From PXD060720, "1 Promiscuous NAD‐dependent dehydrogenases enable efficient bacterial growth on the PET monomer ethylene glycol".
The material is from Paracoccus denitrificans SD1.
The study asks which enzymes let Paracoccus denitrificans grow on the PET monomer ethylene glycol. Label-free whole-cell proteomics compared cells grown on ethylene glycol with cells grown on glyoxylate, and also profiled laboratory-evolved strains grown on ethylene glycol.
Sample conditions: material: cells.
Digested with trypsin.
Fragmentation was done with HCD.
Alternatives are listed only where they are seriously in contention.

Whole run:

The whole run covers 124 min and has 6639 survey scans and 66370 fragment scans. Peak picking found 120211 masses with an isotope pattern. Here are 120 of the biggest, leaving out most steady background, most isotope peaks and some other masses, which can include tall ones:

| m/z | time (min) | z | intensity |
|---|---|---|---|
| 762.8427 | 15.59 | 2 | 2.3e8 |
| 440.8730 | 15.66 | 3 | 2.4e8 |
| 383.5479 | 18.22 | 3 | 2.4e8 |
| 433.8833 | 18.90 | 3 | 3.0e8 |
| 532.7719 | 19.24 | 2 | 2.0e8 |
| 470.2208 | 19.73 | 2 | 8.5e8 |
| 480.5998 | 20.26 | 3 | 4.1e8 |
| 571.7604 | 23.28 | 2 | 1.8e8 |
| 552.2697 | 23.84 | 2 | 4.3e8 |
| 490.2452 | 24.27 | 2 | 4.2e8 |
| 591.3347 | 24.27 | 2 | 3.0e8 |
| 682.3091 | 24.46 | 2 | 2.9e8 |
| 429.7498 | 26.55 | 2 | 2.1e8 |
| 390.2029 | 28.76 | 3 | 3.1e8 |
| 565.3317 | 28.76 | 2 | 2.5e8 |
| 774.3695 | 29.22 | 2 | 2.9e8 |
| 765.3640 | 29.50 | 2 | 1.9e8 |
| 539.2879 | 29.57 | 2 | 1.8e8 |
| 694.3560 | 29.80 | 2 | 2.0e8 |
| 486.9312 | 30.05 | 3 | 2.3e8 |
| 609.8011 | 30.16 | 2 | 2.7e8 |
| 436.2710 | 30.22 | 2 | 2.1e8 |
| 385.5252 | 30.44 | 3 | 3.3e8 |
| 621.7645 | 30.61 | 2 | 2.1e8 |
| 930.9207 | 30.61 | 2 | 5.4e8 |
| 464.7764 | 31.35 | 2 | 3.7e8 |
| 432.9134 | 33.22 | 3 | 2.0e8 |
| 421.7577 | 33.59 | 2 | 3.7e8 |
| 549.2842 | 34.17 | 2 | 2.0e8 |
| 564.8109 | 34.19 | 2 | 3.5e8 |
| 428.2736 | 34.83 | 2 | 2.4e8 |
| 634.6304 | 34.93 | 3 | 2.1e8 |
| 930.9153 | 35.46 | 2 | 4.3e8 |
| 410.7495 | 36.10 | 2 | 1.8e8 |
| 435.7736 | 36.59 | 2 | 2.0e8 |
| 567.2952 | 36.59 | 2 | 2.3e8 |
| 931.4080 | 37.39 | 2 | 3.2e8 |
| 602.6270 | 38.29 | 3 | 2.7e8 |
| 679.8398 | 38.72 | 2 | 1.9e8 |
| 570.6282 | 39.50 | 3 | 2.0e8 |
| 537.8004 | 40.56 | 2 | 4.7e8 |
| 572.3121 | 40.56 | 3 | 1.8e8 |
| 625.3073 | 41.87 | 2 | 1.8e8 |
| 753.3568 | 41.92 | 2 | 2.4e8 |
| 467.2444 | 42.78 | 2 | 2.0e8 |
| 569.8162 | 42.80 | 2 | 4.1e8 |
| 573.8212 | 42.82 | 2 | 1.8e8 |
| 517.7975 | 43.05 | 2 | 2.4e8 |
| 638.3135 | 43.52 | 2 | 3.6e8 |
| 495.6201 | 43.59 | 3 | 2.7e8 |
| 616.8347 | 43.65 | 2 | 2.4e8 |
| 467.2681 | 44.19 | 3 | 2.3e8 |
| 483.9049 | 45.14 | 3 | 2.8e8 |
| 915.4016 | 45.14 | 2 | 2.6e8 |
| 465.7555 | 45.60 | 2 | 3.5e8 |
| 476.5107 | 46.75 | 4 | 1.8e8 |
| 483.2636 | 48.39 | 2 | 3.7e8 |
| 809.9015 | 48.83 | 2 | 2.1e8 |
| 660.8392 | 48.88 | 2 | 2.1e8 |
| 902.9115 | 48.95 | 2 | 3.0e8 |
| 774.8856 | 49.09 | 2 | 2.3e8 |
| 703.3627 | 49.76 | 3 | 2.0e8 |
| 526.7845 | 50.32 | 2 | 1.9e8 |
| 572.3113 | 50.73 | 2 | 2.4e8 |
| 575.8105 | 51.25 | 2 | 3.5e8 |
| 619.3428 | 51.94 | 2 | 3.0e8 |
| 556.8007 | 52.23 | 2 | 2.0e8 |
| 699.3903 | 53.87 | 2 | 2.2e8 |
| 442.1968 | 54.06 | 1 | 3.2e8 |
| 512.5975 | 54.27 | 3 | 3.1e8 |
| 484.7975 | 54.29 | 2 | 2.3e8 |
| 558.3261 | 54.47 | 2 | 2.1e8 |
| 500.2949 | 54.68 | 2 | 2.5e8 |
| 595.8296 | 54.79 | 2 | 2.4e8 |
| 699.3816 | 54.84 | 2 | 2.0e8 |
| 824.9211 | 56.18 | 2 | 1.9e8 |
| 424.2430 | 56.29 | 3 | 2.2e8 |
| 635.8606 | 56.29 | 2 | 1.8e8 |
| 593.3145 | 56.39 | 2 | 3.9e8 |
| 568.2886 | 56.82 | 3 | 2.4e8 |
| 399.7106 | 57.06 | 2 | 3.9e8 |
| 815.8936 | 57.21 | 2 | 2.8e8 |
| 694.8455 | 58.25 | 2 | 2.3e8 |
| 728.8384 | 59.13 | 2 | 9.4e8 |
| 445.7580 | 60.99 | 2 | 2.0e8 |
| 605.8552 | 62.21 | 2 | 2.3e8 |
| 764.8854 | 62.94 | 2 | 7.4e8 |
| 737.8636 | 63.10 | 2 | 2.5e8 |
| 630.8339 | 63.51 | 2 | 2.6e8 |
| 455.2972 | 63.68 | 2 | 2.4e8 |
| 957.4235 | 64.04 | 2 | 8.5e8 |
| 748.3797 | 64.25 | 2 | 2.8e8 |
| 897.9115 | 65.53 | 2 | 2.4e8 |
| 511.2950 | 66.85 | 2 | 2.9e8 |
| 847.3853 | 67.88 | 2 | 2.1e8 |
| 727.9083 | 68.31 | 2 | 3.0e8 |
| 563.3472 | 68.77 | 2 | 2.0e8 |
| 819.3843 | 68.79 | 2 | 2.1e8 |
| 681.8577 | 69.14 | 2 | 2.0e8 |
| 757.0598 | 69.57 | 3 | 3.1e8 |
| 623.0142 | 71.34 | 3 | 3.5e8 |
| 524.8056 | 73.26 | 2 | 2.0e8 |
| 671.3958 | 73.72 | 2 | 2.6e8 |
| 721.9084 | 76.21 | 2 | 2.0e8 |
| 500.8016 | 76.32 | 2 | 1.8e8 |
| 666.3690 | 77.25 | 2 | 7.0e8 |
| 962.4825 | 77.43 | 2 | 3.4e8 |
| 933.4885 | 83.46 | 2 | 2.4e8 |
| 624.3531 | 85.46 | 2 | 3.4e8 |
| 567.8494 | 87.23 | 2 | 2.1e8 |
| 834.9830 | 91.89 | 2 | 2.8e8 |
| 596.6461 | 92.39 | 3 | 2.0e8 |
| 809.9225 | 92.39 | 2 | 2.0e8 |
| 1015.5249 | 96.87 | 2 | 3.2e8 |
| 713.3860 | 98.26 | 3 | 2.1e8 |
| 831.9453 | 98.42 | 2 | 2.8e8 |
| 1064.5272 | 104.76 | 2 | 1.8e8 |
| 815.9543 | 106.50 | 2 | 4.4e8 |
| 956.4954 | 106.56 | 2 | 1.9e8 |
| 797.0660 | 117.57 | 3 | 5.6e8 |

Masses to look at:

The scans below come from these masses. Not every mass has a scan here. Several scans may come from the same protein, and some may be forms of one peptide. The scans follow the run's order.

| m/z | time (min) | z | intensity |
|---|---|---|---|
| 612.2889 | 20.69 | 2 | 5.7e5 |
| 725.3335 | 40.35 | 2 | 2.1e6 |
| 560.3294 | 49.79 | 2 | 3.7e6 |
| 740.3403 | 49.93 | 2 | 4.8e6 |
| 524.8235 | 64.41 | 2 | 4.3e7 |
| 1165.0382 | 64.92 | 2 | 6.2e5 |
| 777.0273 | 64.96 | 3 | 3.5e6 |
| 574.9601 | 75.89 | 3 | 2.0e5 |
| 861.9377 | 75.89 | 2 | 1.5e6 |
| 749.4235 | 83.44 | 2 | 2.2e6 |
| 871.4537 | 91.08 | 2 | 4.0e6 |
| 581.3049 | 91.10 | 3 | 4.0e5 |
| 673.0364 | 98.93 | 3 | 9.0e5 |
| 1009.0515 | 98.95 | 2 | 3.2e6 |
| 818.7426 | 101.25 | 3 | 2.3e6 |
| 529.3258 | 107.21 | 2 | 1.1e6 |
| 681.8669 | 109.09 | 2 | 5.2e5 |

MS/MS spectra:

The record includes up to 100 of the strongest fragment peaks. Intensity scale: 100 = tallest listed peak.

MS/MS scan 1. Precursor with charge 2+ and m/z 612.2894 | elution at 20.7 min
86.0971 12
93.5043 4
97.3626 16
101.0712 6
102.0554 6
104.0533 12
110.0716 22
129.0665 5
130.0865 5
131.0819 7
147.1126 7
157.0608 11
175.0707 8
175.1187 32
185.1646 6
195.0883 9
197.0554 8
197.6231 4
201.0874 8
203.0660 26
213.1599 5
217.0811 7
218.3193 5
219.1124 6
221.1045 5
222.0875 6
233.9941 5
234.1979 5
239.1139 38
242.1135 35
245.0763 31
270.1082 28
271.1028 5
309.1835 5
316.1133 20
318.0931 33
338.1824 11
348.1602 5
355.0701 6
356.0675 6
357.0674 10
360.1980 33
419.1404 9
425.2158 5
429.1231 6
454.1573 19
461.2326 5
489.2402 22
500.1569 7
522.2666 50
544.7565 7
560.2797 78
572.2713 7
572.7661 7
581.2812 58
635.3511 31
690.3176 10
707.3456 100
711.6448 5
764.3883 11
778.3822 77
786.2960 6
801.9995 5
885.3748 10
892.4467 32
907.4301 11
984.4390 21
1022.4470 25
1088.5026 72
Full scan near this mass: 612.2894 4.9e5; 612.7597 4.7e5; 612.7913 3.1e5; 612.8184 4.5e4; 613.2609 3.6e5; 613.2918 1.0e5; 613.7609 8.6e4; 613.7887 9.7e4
Leading candidate: unidentified
Several fragments fit a peptide of similar m/z: SDDEAFAEANR, charge 2, m/z 612.76; its peaks: y1 at 175.12, b2 at 203.07, b3 at 318.09, y3 at 360.20, y4 at 489.24, y5 at 560.28, y6 at 707.35, y7 at 778.38, y8 at 907.43, y9 at 1022.45

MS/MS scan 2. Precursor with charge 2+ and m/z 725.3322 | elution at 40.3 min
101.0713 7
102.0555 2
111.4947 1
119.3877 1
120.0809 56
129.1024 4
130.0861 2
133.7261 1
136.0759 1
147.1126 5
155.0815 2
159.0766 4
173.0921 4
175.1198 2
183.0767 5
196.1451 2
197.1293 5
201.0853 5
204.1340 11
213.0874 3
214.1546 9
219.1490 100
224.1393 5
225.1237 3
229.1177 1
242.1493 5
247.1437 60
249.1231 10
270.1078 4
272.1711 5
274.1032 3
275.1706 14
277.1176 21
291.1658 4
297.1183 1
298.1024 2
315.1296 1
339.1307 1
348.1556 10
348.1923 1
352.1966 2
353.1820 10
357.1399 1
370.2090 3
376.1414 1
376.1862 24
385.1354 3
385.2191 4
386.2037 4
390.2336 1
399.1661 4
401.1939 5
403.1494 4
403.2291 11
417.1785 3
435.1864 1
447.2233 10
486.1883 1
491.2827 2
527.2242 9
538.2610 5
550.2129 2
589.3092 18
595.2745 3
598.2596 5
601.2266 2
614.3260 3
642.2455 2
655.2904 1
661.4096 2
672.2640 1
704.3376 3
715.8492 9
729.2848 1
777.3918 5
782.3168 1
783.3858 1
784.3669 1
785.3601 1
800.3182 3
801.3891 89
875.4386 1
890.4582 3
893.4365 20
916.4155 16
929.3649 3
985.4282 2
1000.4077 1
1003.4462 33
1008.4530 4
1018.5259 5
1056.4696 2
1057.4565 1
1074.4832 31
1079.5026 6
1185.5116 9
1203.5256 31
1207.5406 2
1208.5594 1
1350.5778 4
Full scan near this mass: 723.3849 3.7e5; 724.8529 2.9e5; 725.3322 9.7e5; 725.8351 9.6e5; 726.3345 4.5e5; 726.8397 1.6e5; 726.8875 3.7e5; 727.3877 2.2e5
Leading candidate: VFEASDPDWQAGK
Chance of being right: 0.99
Source protein: Transcriptional regulator MraZ (mraZ, A1AZK0)
Peak identities: imm(Q) at 101.07, imm(E) at 102.06, imm(F) at 120.08, y1-H2O at 129.10, y1-NH3 at 130.09, y1 at 147.11, int AS at 159.08, int EA-CO at 173.09, int EA-H2O at 183.08, int EA at 201.09, y2 at 204.13, int DP at 213.09, a2 at 219.15, b2 at 247.14, int FE-CO at 249.12, int ASD at 274.10, y3 at 275.17, int FE at 277.12, int FEA at 348.16, a3 at 348.19, b3 at 376.19, y4-H2O at 385.22, y4-NH3 at 386.20, int PDW at 399.17, y7++ at 401.19, y4 at 403.23, int FEAS at 435.19, b4 at 447.22, int PDWQ at 527.22, y5 at 589.31, int PDWQA at 598.26, y6 at 704.34, y7-NH3 at 784.37, y7 at 801.39, y8 at 916.42, y9-H2O at 985.43, y9 at 1003.45, y10-H2O at 1056.47, y10-NH3 at 1057.46, y10 at 1074.48, y11-H2O at 1185.51, y11 at 1203.53

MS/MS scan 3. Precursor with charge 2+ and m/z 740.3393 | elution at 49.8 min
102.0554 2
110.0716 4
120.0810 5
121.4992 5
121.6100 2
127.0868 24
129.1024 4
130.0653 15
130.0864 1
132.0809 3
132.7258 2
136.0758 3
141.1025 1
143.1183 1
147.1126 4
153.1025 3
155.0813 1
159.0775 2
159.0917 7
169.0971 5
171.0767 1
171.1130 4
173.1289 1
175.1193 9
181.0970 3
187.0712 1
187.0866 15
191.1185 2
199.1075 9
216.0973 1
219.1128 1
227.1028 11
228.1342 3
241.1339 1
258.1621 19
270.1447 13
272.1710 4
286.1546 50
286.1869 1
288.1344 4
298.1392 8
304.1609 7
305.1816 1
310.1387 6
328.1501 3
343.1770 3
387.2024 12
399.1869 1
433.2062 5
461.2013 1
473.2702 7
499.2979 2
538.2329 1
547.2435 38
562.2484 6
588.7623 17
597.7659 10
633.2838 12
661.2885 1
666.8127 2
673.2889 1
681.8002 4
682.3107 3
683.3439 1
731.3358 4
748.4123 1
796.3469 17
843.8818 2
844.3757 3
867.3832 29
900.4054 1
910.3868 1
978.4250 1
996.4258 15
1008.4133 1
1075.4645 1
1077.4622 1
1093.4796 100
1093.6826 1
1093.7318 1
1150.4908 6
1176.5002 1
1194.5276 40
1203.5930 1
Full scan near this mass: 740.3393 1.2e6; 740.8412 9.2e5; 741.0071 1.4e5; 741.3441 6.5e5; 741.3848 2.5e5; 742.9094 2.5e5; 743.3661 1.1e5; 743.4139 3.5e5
Leading candidate: VWTPEAYAEEER
Chance of being right: 0.99
Source protein: Transcriptional regulator MraZ (mraZ, A1AZK0)
Peak identities: imm(E) at 102.06, imm(Y) at 136.08, imm(W) at 159.09, int TP-CO at 171.11, y1 at 175.12, int TP-H2O at 181.10, int TP at 199.11, int PE at 227.10, a2 at 258.16, b2 at 286.15, int WT at 288.13, int PEA at 298.14, y2 at 304.16, int TPE-H2O at 310.14, int TPE at 328.15, b3 at 387.20, int TPEA at 399.19, y3 at 433.21, int PEAY at 461.20, y9-H2O++ at 538.23, y9++ at 547.24, y4 at 562.25, y10-H2O++ at 588.76, y10++ at 597.77, y5 at 633.28, y11-H2O++ at 681.80, precursor-H2O++ at 731.34, y6 at 796.35, y7 at 867.38, y8-H2O at 978.43, y8 at 996.43, y9-H2O at 1075.46, y9 at 1093.48, y10 at 1194.53

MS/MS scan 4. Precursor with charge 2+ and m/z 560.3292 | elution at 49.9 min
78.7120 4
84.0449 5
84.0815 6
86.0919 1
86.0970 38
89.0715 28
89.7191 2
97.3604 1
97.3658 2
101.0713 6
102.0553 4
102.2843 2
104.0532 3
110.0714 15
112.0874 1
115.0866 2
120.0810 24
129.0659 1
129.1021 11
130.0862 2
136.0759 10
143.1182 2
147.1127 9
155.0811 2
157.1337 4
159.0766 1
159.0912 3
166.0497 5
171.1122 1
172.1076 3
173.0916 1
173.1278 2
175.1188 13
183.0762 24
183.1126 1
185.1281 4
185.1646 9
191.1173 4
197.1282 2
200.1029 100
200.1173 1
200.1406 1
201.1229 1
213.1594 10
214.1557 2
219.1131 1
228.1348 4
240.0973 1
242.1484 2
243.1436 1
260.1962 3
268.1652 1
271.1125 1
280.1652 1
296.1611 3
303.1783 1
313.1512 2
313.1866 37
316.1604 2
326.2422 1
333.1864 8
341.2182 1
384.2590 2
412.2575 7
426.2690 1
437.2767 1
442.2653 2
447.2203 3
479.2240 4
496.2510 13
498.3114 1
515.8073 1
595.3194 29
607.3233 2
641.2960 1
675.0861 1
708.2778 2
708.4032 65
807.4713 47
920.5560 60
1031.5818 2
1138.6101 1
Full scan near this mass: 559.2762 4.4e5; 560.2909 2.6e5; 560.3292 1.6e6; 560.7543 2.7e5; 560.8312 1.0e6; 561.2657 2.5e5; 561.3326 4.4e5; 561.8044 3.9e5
Leading candidate: AQLVIVYGTR
Chance of being right: 0.99
Source protein: Transcriptional regulator MraZ (mraZ, A1AZK0)
Peak identities: imm(Q-NH3) at 84.04, imm(L/I) at 86.10, imm(Q) at 101.07, imm(R-NH3) at 112.09, imm(Y) at 136.08, int GT at 159.08, a2 at 172.11, y1 at 175.12, b2-NH3 at 183.08, int LV-CO at 185.16, b2 at 200.10, int LV at 213.16, int QL-CO at 214.16, int QL at 242.15, b3-NH3 at 296.16, b3 at 313.19, y3-NH3 at 316.16, int LVI at 326.24, y3 at 333.19, int QLV at 341.22, a4 at 384.26, b4 at 412.26, y4-NH3 at 479.22, y4 at 496.25, y9-H2O++ at 515.81, y5 at 595.32, y6 at 708.40, y7 at 807.47, y8 at 920.56, y9-NH3 at 1031.58

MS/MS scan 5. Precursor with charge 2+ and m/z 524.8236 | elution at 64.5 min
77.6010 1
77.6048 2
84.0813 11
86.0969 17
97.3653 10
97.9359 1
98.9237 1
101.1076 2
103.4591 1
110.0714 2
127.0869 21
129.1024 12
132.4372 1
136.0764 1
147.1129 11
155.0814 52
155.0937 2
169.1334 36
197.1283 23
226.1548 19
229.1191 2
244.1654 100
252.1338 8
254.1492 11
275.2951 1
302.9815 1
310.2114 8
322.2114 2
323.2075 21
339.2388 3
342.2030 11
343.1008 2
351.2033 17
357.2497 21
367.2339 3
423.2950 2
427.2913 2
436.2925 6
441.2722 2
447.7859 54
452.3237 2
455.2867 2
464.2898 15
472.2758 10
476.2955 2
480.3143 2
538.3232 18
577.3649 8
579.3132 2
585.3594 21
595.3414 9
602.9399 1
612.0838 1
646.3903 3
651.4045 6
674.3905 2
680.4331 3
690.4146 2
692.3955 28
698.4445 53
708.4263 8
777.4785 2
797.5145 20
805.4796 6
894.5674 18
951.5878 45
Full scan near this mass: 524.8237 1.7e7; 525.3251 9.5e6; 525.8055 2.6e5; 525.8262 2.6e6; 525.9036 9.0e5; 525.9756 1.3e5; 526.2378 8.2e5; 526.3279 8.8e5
Leading candidate: no reliable match

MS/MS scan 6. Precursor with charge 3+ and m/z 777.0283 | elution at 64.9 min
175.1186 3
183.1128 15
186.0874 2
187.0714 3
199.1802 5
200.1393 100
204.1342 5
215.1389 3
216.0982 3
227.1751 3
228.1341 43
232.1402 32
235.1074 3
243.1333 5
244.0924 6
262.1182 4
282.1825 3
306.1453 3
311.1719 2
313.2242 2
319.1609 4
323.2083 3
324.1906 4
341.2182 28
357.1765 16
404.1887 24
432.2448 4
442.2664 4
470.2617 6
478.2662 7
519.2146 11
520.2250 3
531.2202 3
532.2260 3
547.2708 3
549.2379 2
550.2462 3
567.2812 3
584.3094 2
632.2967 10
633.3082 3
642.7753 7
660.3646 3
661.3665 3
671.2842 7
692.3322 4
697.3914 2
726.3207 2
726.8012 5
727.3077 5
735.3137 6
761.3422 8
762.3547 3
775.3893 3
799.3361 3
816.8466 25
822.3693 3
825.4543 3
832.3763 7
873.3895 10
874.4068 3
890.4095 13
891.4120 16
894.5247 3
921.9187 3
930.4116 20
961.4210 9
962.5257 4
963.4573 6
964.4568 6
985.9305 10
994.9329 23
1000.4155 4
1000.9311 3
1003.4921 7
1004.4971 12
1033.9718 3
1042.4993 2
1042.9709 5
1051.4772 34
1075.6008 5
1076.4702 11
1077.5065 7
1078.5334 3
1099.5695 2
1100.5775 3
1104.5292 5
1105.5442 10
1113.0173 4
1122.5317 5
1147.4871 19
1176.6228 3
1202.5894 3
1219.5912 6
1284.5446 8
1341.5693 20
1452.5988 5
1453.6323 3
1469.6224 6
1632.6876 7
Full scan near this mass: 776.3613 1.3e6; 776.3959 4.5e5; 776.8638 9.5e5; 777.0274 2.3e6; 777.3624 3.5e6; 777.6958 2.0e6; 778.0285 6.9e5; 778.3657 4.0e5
Leading candidate: NLLENIYQGHADEAEIDGDGR
Chance of being right: 0.99
Source protein: Transcriptional regulator MraZ (mraZ, A1AZK0)
Peak identities: y1 at 175.12, int QG at 186.09, int LL-CO at 199.18, a2 at 200.14, int LE-CO at 215.14, int EN-CO at 216.10, int LL at 227.18, b2 at 228.13, y2 at 232.14, int LE at 243.13, int EN at 244.09, a3 at 313.22, b3-H2O at 323.21, b3-NH3 at 324.19, b3 at 341.22, int LEN at 357.18, y4 at 404.19, a4 at 442.27, b4 at 470.26, y5 at 519.21, b5-NH3 at 567.28, b5 at 584.31, y6 at 632.30, y12++ at 642.78, y13++ at 671.28, b6 at 697.39, y14-NH3++ at 726.80, y14-NH3++ isotope at 727.31, y14++ at 735.31, y7 at 761.34, y15++ at 816.85, y8 at 832.38, y16++ at 873.39, y17++ at 930.41, y9 at 961.42, y18-H2O++ at 985.93, y18++ at 994.93, y19++ at 1051.48, y11 at 1147.49, y12 at 1284.54, y13 at 1341.57, y14-NH3 at 1452.60, y14 at 1469.62, y15 at 1632.69
Likely interfering peptide: ADFNTIDDLDLDGK, charge 2, m/z 776.36; its peaks: b2 at 187.07, y2 at 204.13, y3 at 319.16, y4 at 432.24, y5 at 547.27, y8 at 890.41, y9 at 1003.49

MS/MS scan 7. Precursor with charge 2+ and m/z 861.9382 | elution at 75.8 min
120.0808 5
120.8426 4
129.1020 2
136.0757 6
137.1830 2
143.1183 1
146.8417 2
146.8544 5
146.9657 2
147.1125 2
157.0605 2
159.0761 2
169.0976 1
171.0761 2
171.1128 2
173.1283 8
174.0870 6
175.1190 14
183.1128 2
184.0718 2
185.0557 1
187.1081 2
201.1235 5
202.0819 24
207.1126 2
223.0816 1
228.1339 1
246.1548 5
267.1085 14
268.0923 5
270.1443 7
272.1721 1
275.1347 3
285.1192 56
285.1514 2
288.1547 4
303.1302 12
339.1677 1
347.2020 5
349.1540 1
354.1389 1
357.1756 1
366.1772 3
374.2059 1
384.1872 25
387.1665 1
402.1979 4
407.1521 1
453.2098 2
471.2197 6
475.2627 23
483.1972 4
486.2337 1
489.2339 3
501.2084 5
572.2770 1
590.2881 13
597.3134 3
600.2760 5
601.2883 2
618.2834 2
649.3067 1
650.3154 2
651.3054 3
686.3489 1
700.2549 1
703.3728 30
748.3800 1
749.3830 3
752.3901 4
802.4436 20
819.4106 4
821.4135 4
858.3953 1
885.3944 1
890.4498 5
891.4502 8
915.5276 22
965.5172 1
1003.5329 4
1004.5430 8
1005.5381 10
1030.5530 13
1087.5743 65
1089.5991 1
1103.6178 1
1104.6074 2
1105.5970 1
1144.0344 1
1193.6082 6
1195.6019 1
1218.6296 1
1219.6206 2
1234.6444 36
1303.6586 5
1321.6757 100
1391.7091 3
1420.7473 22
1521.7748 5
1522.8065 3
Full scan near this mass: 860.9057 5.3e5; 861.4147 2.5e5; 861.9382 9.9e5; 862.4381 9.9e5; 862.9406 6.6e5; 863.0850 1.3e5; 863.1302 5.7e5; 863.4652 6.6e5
Leading candidate: NSTVSFGDLVLDQTAR
Chance of being right: 0.99
Source protein: Two component transcriptional regulator, winged helix family (Pden_0310, A1AYT0)
Peak identities: imm(F) at 120.08, int VS-H2O at 169.10, int TV-CO at 173.13, a2 at 174.09, y1 at 175.12, int TV-H2O at 183.11, b2-H2O at 184.07, b2-NH3 at 185.06, int VS at 187.11, int TV at 201.12, b2 at 202.08, y2 at 246.15, int STV-H2O at 270.14, a3 at 275.13, b3-H2O at 285.12, int STV at 288.15, b3 at 303.13, y3 at 347.20, int LDQ at 357.18, a4 at 374.21, b4-H2O at 384.19, b4 at 402.20, b5-H2O at 471.22, y4 at 475.26, b5 at 489.23, y5-H2O at 572.28, y5 at 590.29, b6-H2O at 618.28, y6-NH3 at 686.35, y6 at 703.37, y14-H2O++ at 752.39, y7 at 802.44, y8 at 915.53, y9 at 1030.55, y10 at 1087.57, y11 at 1234.64, y12-H2O at 1303.66, y12 at 1321.68, y13 at 1420.75

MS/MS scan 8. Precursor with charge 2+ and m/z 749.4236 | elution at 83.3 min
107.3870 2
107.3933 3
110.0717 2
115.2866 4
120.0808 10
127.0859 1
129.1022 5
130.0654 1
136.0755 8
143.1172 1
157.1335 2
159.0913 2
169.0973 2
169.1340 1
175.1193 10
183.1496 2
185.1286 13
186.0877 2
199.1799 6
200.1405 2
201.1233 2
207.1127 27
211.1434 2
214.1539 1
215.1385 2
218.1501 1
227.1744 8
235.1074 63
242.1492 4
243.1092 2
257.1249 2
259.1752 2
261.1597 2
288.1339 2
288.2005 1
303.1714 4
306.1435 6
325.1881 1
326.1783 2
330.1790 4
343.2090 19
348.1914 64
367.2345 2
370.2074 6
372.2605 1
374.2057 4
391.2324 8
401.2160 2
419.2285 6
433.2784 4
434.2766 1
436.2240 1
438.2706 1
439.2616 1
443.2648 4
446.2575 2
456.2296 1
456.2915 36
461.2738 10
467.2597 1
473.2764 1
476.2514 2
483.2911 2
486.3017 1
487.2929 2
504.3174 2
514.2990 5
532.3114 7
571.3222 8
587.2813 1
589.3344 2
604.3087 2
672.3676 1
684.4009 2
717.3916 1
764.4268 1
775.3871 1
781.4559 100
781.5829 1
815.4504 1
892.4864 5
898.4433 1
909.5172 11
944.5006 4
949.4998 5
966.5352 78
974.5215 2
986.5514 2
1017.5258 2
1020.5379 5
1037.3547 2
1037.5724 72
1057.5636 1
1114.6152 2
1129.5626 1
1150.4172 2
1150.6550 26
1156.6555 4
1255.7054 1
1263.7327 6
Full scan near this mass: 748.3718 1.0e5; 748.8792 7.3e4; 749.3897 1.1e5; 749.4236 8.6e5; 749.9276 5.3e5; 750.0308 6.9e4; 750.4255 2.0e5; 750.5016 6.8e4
Leading candidate: SFLLAGQPLDLPAR
Chance of being right: 0.99
Source protein: Two component transcriptional regulator, winged helix family (Pden_0310, A1AYT0)
Peak identities: imm(F) at 120.08, int LA-CO at 157.13, int PA at 169.10, y1 at 175.12, int PL-CO at 183.15, int LA at 185.13, int GQ at 186.09, int LL-CO at 199.18, a2 at 207.11, int PL at 211.14, int LL at 227.17, b2 at 235.11, int LAG at 242.15, int AGQ at 257.12, int FL at 261.16, y3-NH3 at 326.18, b3-H2O at 330.18, y3 at 343.21, b3 at 348.19, int LAGQ at 370.21, y7++ at 391.23, a4 at 433.28, y4-NH3 at 439.26, b4-H2O at 443.26, y8-H2O++ at 446.26, y4 at 456.29, b4 at 461.27, a5 at 504.32, b5-H2O at 514.30, b5 at 532.31, y5 at 571.32, b6 at 589.33, y6 at 684.40, b7 at 717.39, y7-NH3 at 764.43, y7 at 781.46, y8-NH3 at 892.49, y8 at 909.52, y9-NH3 at 949.50, y9 at 966.54, y10-NH3 at 1020.54, y10 at 1037.57, y11 at 1150.66, y12 at 1263.73

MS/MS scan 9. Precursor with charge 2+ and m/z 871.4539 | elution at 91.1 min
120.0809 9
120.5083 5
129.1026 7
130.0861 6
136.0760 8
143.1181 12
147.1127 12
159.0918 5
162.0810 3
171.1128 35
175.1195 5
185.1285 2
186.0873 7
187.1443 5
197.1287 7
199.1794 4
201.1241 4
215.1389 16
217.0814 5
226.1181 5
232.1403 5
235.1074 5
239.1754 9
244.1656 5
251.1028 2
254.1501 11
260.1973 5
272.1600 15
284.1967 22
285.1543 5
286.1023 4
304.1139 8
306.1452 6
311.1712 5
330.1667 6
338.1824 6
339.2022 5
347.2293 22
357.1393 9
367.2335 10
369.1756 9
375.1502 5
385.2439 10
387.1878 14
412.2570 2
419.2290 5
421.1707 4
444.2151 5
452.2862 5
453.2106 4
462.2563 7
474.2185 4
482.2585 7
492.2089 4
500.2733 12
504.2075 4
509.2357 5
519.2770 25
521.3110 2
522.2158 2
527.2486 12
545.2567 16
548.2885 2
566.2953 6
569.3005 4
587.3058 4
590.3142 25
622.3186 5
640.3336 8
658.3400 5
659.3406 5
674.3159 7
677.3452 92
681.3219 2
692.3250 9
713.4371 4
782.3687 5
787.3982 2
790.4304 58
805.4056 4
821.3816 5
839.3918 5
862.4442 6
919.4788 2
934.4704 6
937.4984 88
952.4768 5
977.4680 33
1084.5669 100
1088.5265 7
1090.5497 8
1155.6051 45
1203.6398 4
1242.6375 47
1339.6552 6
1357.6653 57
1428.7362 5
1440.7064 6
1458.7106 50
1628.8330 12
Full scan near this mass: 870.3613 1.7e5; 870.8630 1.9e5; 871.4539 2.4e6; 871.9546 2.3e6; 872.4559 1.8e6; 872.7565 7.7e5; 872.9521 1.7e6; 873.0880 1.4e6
Leading candidate: IGLTDSAFFISAGDSLK
Chance of being right: 0.99
Source protein: Transcriptional regulator MraZ (mraZ, A1AZK0)
Peak identities: imm(F) at 120.08, y1-H2O at 129.10, y1-NH3 at 130.09, a2 at 143.12, y1 at 147.11, b2 at 171.11, int LT-CO at 187.14, int LT-H2O at 197.13, int IS at 201.12, int LT at 215.14, int TD at 217.08, int GLT-H2O at 254.15, y2 at 260.20, int GLT at 272.16, b3 at 284.20, int TDS-H2O at 286.10, int TDS at 304.11, int SAF at 306.15, int LTD at 330.17, y3 at 347.23, b4-H2O at 367.23, int TDSA at 375.15, b4 at 385.24, int GLTD at 387.19, int FISA at 419.23, int DSAF at 421.17, int SAFF at 453.21, y4 at 462.26, b5-H2O at 482.26, b5 at 500.27, y5 at 519.28, b6 at 587.31, y6 at 590.31, b7-H2O at 640.33, b7 at 658.34, y7-H2O at 659.34, y7 at 677.35, b8-H2O at 787.40, y8 at 790.43, b8 at 805.41, precursor-H2O++ at 862.44, b9-H2O at 934.47, y9 at 937.50, b9 at 952.48, y10 at 1084.57, y11 at 1155.61, y12 at 1242.64, y13-H2O at 1339.66, y13 at 1357.67, y14-H2O at 1440.71, y14 at 1458.71

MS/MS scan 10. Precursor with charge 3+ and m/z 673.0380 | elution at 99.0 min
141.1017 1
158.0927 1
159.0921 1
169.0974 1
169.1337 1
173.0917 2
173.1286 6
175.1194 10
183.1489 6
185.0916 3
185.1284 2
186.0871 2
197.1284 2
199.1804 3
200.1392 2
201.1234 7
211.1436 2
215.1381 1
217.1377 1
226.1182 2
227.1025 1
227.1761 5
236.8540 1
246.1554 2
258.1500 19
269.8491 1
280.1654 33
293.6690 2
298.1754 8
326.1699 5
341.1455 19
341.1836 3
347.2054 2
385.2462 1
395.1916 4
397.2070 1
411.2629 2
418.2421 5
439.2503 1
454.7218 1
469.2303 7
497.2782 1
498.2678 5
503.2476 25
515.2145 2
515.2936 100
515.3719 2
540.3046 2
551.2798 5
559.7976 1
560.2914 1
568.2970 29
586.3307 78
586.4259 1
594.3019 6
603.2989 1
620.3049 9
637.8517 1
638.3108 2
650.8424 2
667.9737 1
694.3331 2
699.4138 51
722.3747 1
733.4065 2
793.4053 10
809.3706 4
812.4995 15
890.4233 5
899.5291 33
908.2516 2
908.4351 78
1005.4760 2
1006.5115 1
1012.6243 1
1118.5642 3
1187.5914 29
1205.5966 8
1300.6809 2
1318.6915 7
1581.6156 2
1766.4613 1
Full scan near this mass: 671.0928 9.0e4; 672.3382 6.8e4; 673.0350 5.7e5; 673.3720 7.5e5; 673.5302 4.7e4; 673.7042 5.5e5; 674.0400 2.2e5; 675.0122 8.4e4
Leading candidate: VPELEPGADPLSLLAPATAR
Chance of being right: 0.95
Source protein: Transcriptional regulator MraZ (mraZ, A1AZK0)
Peak identities: int AP-CO at 141.10, y1-NH3 at 158.09, int AP at 169.10, a2 at 169.13, int AT at 173.09, int LS-CO at 173.13, y1 at 175.12, int PL-CO at 183.15, int LA at 185.13, b2 at 197.13, int LL-CO at 199.18, int LS at 201.12, int PL at 211.14, int PGA at 226.12, int PE at 227.10, int LL at 227.18, y2 at 246.16, y5++ at 258.15, y6++ at 293.67, a3 at 298.18, b3 at 326.17, int PGAD at 341.15, int APAT at 341.18, y3 at 347.21, int SLLA at 385.25, int LEPG at 397.21, a4 at 411.26, y4 at 418.24, b4 at 439.25, int PELE at 469.23, y5-H2O at 497.28, y5-NH3 at 498.27, y5 at 515.29, a5 at 540.30, int PGADPL at 551.28, b5 at 568.30, y6 at 586.33, y7 at 699.41, b7 at 722.37, b8 at 793.41, y8 at 812.50, b9-H2O at 890.42, y9 at 899.53, b9 at 908.44, b10 at 1005.48, y10 at 1012.62, b11 at 1118.56, b12-H2O at 1187.59, b12 at 1205.60, b13-H2O at 1300.68, b13 at 1318.69

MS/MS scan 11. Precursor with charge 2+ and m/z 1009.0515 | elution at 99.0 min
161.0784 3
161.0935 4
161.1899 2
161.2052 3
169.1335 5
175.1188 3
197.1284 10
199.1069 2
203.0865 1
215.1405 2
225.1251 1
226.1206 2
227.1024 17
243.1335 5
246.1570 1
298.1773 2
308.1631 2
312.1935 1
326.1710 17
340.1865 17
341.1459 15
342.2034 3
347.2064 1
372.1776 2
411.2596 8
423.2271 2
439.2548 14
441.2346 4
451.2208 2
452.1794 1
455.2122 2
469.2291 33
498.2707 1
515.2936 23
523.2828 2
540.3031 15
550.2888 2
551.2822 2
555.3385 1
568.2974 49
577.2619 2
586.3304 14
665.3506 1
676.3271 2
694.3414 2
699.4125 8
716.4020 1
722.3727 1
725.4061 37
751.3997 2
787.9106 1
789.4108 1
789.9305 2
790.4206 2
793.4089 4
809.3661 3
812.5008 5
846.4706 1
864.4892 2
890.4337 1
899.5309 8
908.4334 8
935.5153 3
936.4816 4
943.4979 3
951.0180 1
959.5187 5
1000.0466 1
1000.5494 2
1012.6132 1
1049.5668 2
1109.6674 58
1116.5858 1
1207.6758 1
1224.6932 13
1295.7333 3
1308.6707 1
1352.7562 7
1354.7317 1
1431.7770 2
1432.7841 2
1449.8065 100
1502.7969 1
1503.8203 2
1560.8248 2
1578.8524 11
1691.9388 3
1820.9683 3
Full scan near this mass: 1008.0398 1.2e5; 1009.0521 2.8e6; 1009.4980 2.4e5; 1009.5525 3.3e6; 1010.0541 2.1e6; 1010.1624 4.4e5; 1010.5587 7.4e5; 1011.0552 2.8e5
Same neutral mass as scan 10, in a different charge state and at about the same time. Recurring here: scan 10's y2, y3, y5, y6, y7, y8, y9 and y10.
Leading candidate: VPELEPGADPLSLLAPATAR
Chance of being right: 0.99
Source protein: Transcriptional regulator MraZ (mraZ, A1AZK0)
Peak identities: a2 at 169.13, y1 at 175.12, b2 at 197.13, int PE-CO at 199.11, int EL-CO at 215.14, int EL-H2O at 225.13, int PGA at 226.12, int PE at 227.10, int EL at 243.13, y2 at 246.16, a3 at 298.18, b3-H2O at 308.16, b3 at 326.17, int PEL at 340.19, int PGAD at 341.15, y3 at 347.21, int ELE at 372.18, a4 at 411.26, b4 at 439.25, int PELE at 469.23, y5-NH3 at 498.27, y5 at 515.29, a5 at 540.30, b5-H2O at 550.29, int PGADPL at 551.28, y11++ at 555.34, b5 at 568.30, y6 at 586.33, b6 at 665.35, y7 at 699.41, y15-H2O++ at 716.40, b7 at 722.37, y15++ at 725.41, y16++ at 789.93, b8 at 793.41, y8 at 812.50, y17++ at 846.47, b9-H2O at 890.43, y9 at 899.53, b9 at 908.43, y19++ at 959.52, precursor-H2O++ at 1000.05, precursor-H2O++ isotope at 1000.55, y10 at 1012.61, y11 at 1109.67, y12-NH3 at 1207.68, y12 at 1224.69, y13 at 1295.73, y14 at 1352.76, b14 at 1431.78, y15-NH3 at 1432.78, y15 at 1449.81, b15 at 1502.80, y16-H2O at 1560.82, y16 at 1578.85, y17 at 1691.94, y18 at 1820.97

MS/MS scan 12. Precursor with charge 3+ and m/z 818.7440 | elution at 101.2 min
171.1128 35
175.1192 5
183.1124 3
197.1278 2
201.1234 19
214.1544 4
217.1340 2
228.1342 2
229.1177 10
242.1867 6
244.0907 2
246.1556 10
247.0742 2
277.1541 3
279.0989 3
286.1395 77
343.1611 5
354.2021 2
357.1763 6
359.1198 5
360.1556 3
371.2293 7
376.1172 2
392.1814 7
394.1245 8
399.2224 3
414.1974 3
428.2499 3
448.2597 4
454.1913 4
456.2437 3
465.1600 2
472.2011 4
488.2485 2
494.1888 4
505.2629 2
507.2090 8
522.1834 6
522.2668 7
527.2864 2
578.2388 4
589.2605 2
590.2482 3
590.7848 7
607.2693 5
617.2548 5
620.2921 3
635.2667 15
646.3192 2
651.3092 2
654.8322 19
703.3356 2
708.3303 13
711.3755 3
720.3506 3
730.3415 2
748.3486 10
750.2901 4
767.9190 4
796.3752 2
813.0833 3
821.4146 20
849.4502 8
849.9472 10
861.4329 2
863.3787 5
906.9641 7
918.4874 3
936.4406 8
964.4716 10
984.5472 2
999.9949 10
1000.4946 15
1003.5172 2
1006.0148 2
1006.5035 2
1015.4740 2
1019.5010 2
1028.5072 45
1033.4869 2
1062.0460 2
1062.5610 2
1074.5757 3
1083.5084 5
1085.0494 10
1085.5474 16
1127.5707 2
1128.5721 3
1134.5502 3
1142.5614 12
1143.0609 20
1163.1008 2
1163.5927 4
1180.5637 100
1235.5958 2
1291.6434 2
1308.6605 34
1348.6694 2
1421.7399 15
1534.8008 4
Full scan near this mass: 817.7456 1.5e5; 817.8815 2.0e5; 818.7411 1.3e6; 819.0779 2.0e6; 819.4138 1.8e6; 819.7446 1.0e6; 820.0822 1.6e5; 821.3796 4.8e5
Leading candidate: GLDLGADDYLIKPFDIGEFEAR
Chance of being right: 0.99
Source protein: Two component transcriptional regulator, winged helix family (Pden_0310, A1AYT0)
Peak identities: b2 at 171.11, y1 at 175.12, int LD-CO at 201.12, int LD at 229.12, int IK at 242.19, int GAD at 244.09, y2 at 246.16, int YL at 277.15, int DY at 279.10, b3 at 286.14, int DLGA at 357.18, int GADD at 359.12, int PFD at 360.16, a4 at 371.23, int DYL at 392.18, int DDY at 394.12, b4 at 399.22, a5 at 428.25, b5 at 456.24, int ADDY at 465.16, int KPFD at 488.25, int DYLI at 505.26, int DDYL at 507.21, y4 at 522.27, b6 at 527.29, y10++ at 590.78, y11-NH3++ at 646.32, y5 at 651.31, y11++ at 654.83, y6 at 708.33, y12++ at 711.38, y13++ at 767.92, y7 at 821.41, y14++ at 849.45, y14++ isotope at 849.95, y15++ at 906.96, y8 at 936.44, y16++ at 964.47, y17++ at 999.99, y17++ isotope at 1000.49, b10-H2O at 1015.47, y18-H2O++ at 1019.50, y18++ at 1028.51, b10 at 1033.49, y9 at 1083.51, y19++ at 1085.05, y19++ isotope at 1085.55, y20++ at 1142.56, y20++ isotope at 1143.06, y10 at 1180.56, y11-NH3 at 1291.64, y11 at 1308.66, y12 at 1421.74

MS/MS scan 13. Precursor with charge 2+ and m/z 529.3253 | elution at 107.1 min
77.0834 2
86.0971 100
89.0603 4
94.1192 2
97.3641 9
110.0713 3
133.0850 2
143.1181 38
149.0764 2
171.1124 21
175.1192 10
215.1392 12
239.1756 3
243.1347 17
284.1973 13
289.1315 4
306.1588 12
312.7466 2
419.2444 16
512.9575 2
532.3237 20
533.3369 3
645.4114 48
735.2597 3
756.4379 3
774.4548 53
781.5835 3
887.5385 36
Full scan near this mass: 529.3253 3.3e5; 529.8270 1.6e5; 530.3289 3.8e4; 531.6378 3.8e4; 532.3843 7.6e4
Leading candidate: GLLELLIMR
Chance of being right: 0.99
Source protein: Two component transcriptional regulator, winged helix family (Pden_0310, A1AYT0)
Peak identities: imm(L/I) at 86.10, a2 at 143.12, b2 at 171.11, y1 at 175.12, int LE-CO at 215.14, int LE at 243.13, b3 at 284.20, y2-NH3 at 289.13, y2 at 306.16, y3 at 419.24, y4 at 532.32, y5 at 645.41, y6-H2O at 756.44, y6 at 774.45, y7 at 887.54

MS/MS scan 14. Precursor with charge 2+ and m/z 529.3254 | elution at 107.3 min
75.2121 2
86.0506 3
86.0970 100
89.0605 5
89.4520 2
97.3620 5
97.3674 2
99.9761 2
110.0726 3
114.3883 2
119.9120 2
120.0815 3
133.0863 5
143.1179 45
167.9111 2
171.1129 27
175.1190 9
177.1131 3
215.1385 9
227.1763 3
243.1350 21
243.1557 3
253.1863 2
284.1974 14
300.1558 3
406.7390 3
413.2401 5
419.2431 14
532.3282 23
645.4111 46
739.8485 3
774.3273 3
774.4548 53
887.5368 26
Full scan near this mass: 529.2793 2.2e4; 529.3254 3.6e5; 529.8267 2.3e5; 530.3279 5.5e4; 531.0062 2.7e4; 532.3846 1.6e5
Same precursor as scan 13 and at about the same time. The peaks in common include that scan's b2, b3, y1, y3, y4, y5, y6 and y7.
Leading candidate: GLLELLIMR
Chance of being right: 0.99
Source protein: Two component transcriptional regulator, winged helix family (Pden_0310, A1AYT0)
Peak identities: imm(L/I) at 86.10, a2 at 143.12, b2 at 171.11, y1 at 175.12, int LE-CO at 215.14, int LL at 227.18, int LE at 243.14, b3 at 284.20, b4 at 413.24, y3 at 419.24, y4 at 532.33, y5 at 645.41, y6 at 774.45, y7 at 887.54

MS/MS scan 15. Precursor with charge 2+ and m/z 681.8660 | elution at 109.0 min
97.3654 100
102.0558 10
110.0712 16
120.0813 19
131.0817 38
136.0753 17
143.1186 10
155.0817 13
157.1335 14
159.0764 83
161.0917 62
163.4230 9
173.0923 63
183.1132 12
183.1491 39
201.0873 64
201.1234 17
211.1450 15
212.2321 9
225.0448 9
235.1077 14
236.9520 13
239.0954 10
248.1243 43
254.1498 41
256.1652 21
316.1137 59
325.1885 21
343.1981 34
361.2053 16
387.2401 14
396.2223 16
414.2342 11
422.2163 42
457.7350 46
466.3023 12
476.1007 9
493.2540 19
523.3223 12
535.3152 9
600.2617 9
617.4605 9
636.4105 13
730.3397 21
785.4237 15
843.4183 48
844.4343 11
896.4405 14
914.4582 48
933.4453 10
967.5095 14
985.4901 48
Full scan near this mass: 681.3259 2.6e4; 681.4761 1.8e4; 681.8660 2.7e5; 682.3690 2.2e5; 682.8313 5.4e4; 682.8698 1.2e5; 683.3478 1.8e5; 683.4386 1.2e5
Leading candidate: none found

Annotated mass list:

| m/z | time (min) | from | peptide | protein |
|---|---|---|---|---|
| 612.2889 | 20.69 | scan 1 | no label | - |
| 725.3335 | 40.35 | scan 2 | VFEASDPDWQAGK | mraZ |
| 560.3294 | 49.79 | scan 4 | AQLVIVYGTR | mraZ |
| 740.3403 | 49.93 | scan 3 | VWTPEAYAEEER | mraZ |
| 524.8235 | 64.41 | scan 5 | no label | - |
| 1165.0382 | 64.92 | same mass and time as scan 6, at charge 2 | NLLENIYQGHADEAEIDGDGR | mraZ |
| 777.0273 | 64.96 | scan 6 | NLLENIYQGHADEAEIDGDGR | mraZ |
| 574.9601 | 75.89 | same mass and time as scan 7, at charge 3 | NSTVSFGDLVLDQTAR | Two component transcriptional regulator, winged helix family (A1AYT0) |
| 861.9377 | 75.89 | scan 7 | NSTVSFGDLVLDQTAR | Two component transcriptional regulator, winged helix family (A1AYT0) |
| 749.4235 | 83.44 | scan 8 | SFLLAGQPLDLPAR | Two component transcriptional regulator, winged helix family (A1AYT0) |
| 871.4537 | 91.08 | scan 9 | IGLTDSAFFISAGDSLK | mraZ |
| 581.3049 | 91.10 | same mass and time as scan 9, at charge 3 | IGLTDSAFFISAGDSLK | mraZ |
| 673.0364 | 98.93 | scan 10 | VPELEPGADPLSLLAPATAR | mraZ |
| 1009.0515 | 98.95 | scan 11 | VPELEPGADPLSLLAPATAR | mraZ |
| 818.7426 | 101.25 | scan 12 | GLDLGADDYLIKPFDIGEFEAR | Two component transcriptional regulator, winged helix family (A1AYT0) |
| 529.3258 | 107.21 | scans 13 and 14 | GLLELLIMR | Two component transcriptional regulator, winged helix family (A1AYT0) |
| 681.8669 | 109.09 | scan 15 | no label | - |

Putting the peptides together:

- Scans 2, 3, 4, 6, 9, 10 and 11: 6 peptides of Transcriptional regulator MraZ (mraZ, A1AZK0). These scans cover residues 28-40, 42-51, 82-102, 113-141 and 147-166 of its 169 residues.
- Scans 7, 8, 12, 13 and 14: 4 peptides of Two component transcriptional regulator, winged helix family (Pden_0310, A1AYT0). These scans cover residues 90-111, 124-153 and 156-164 of its 223 residues.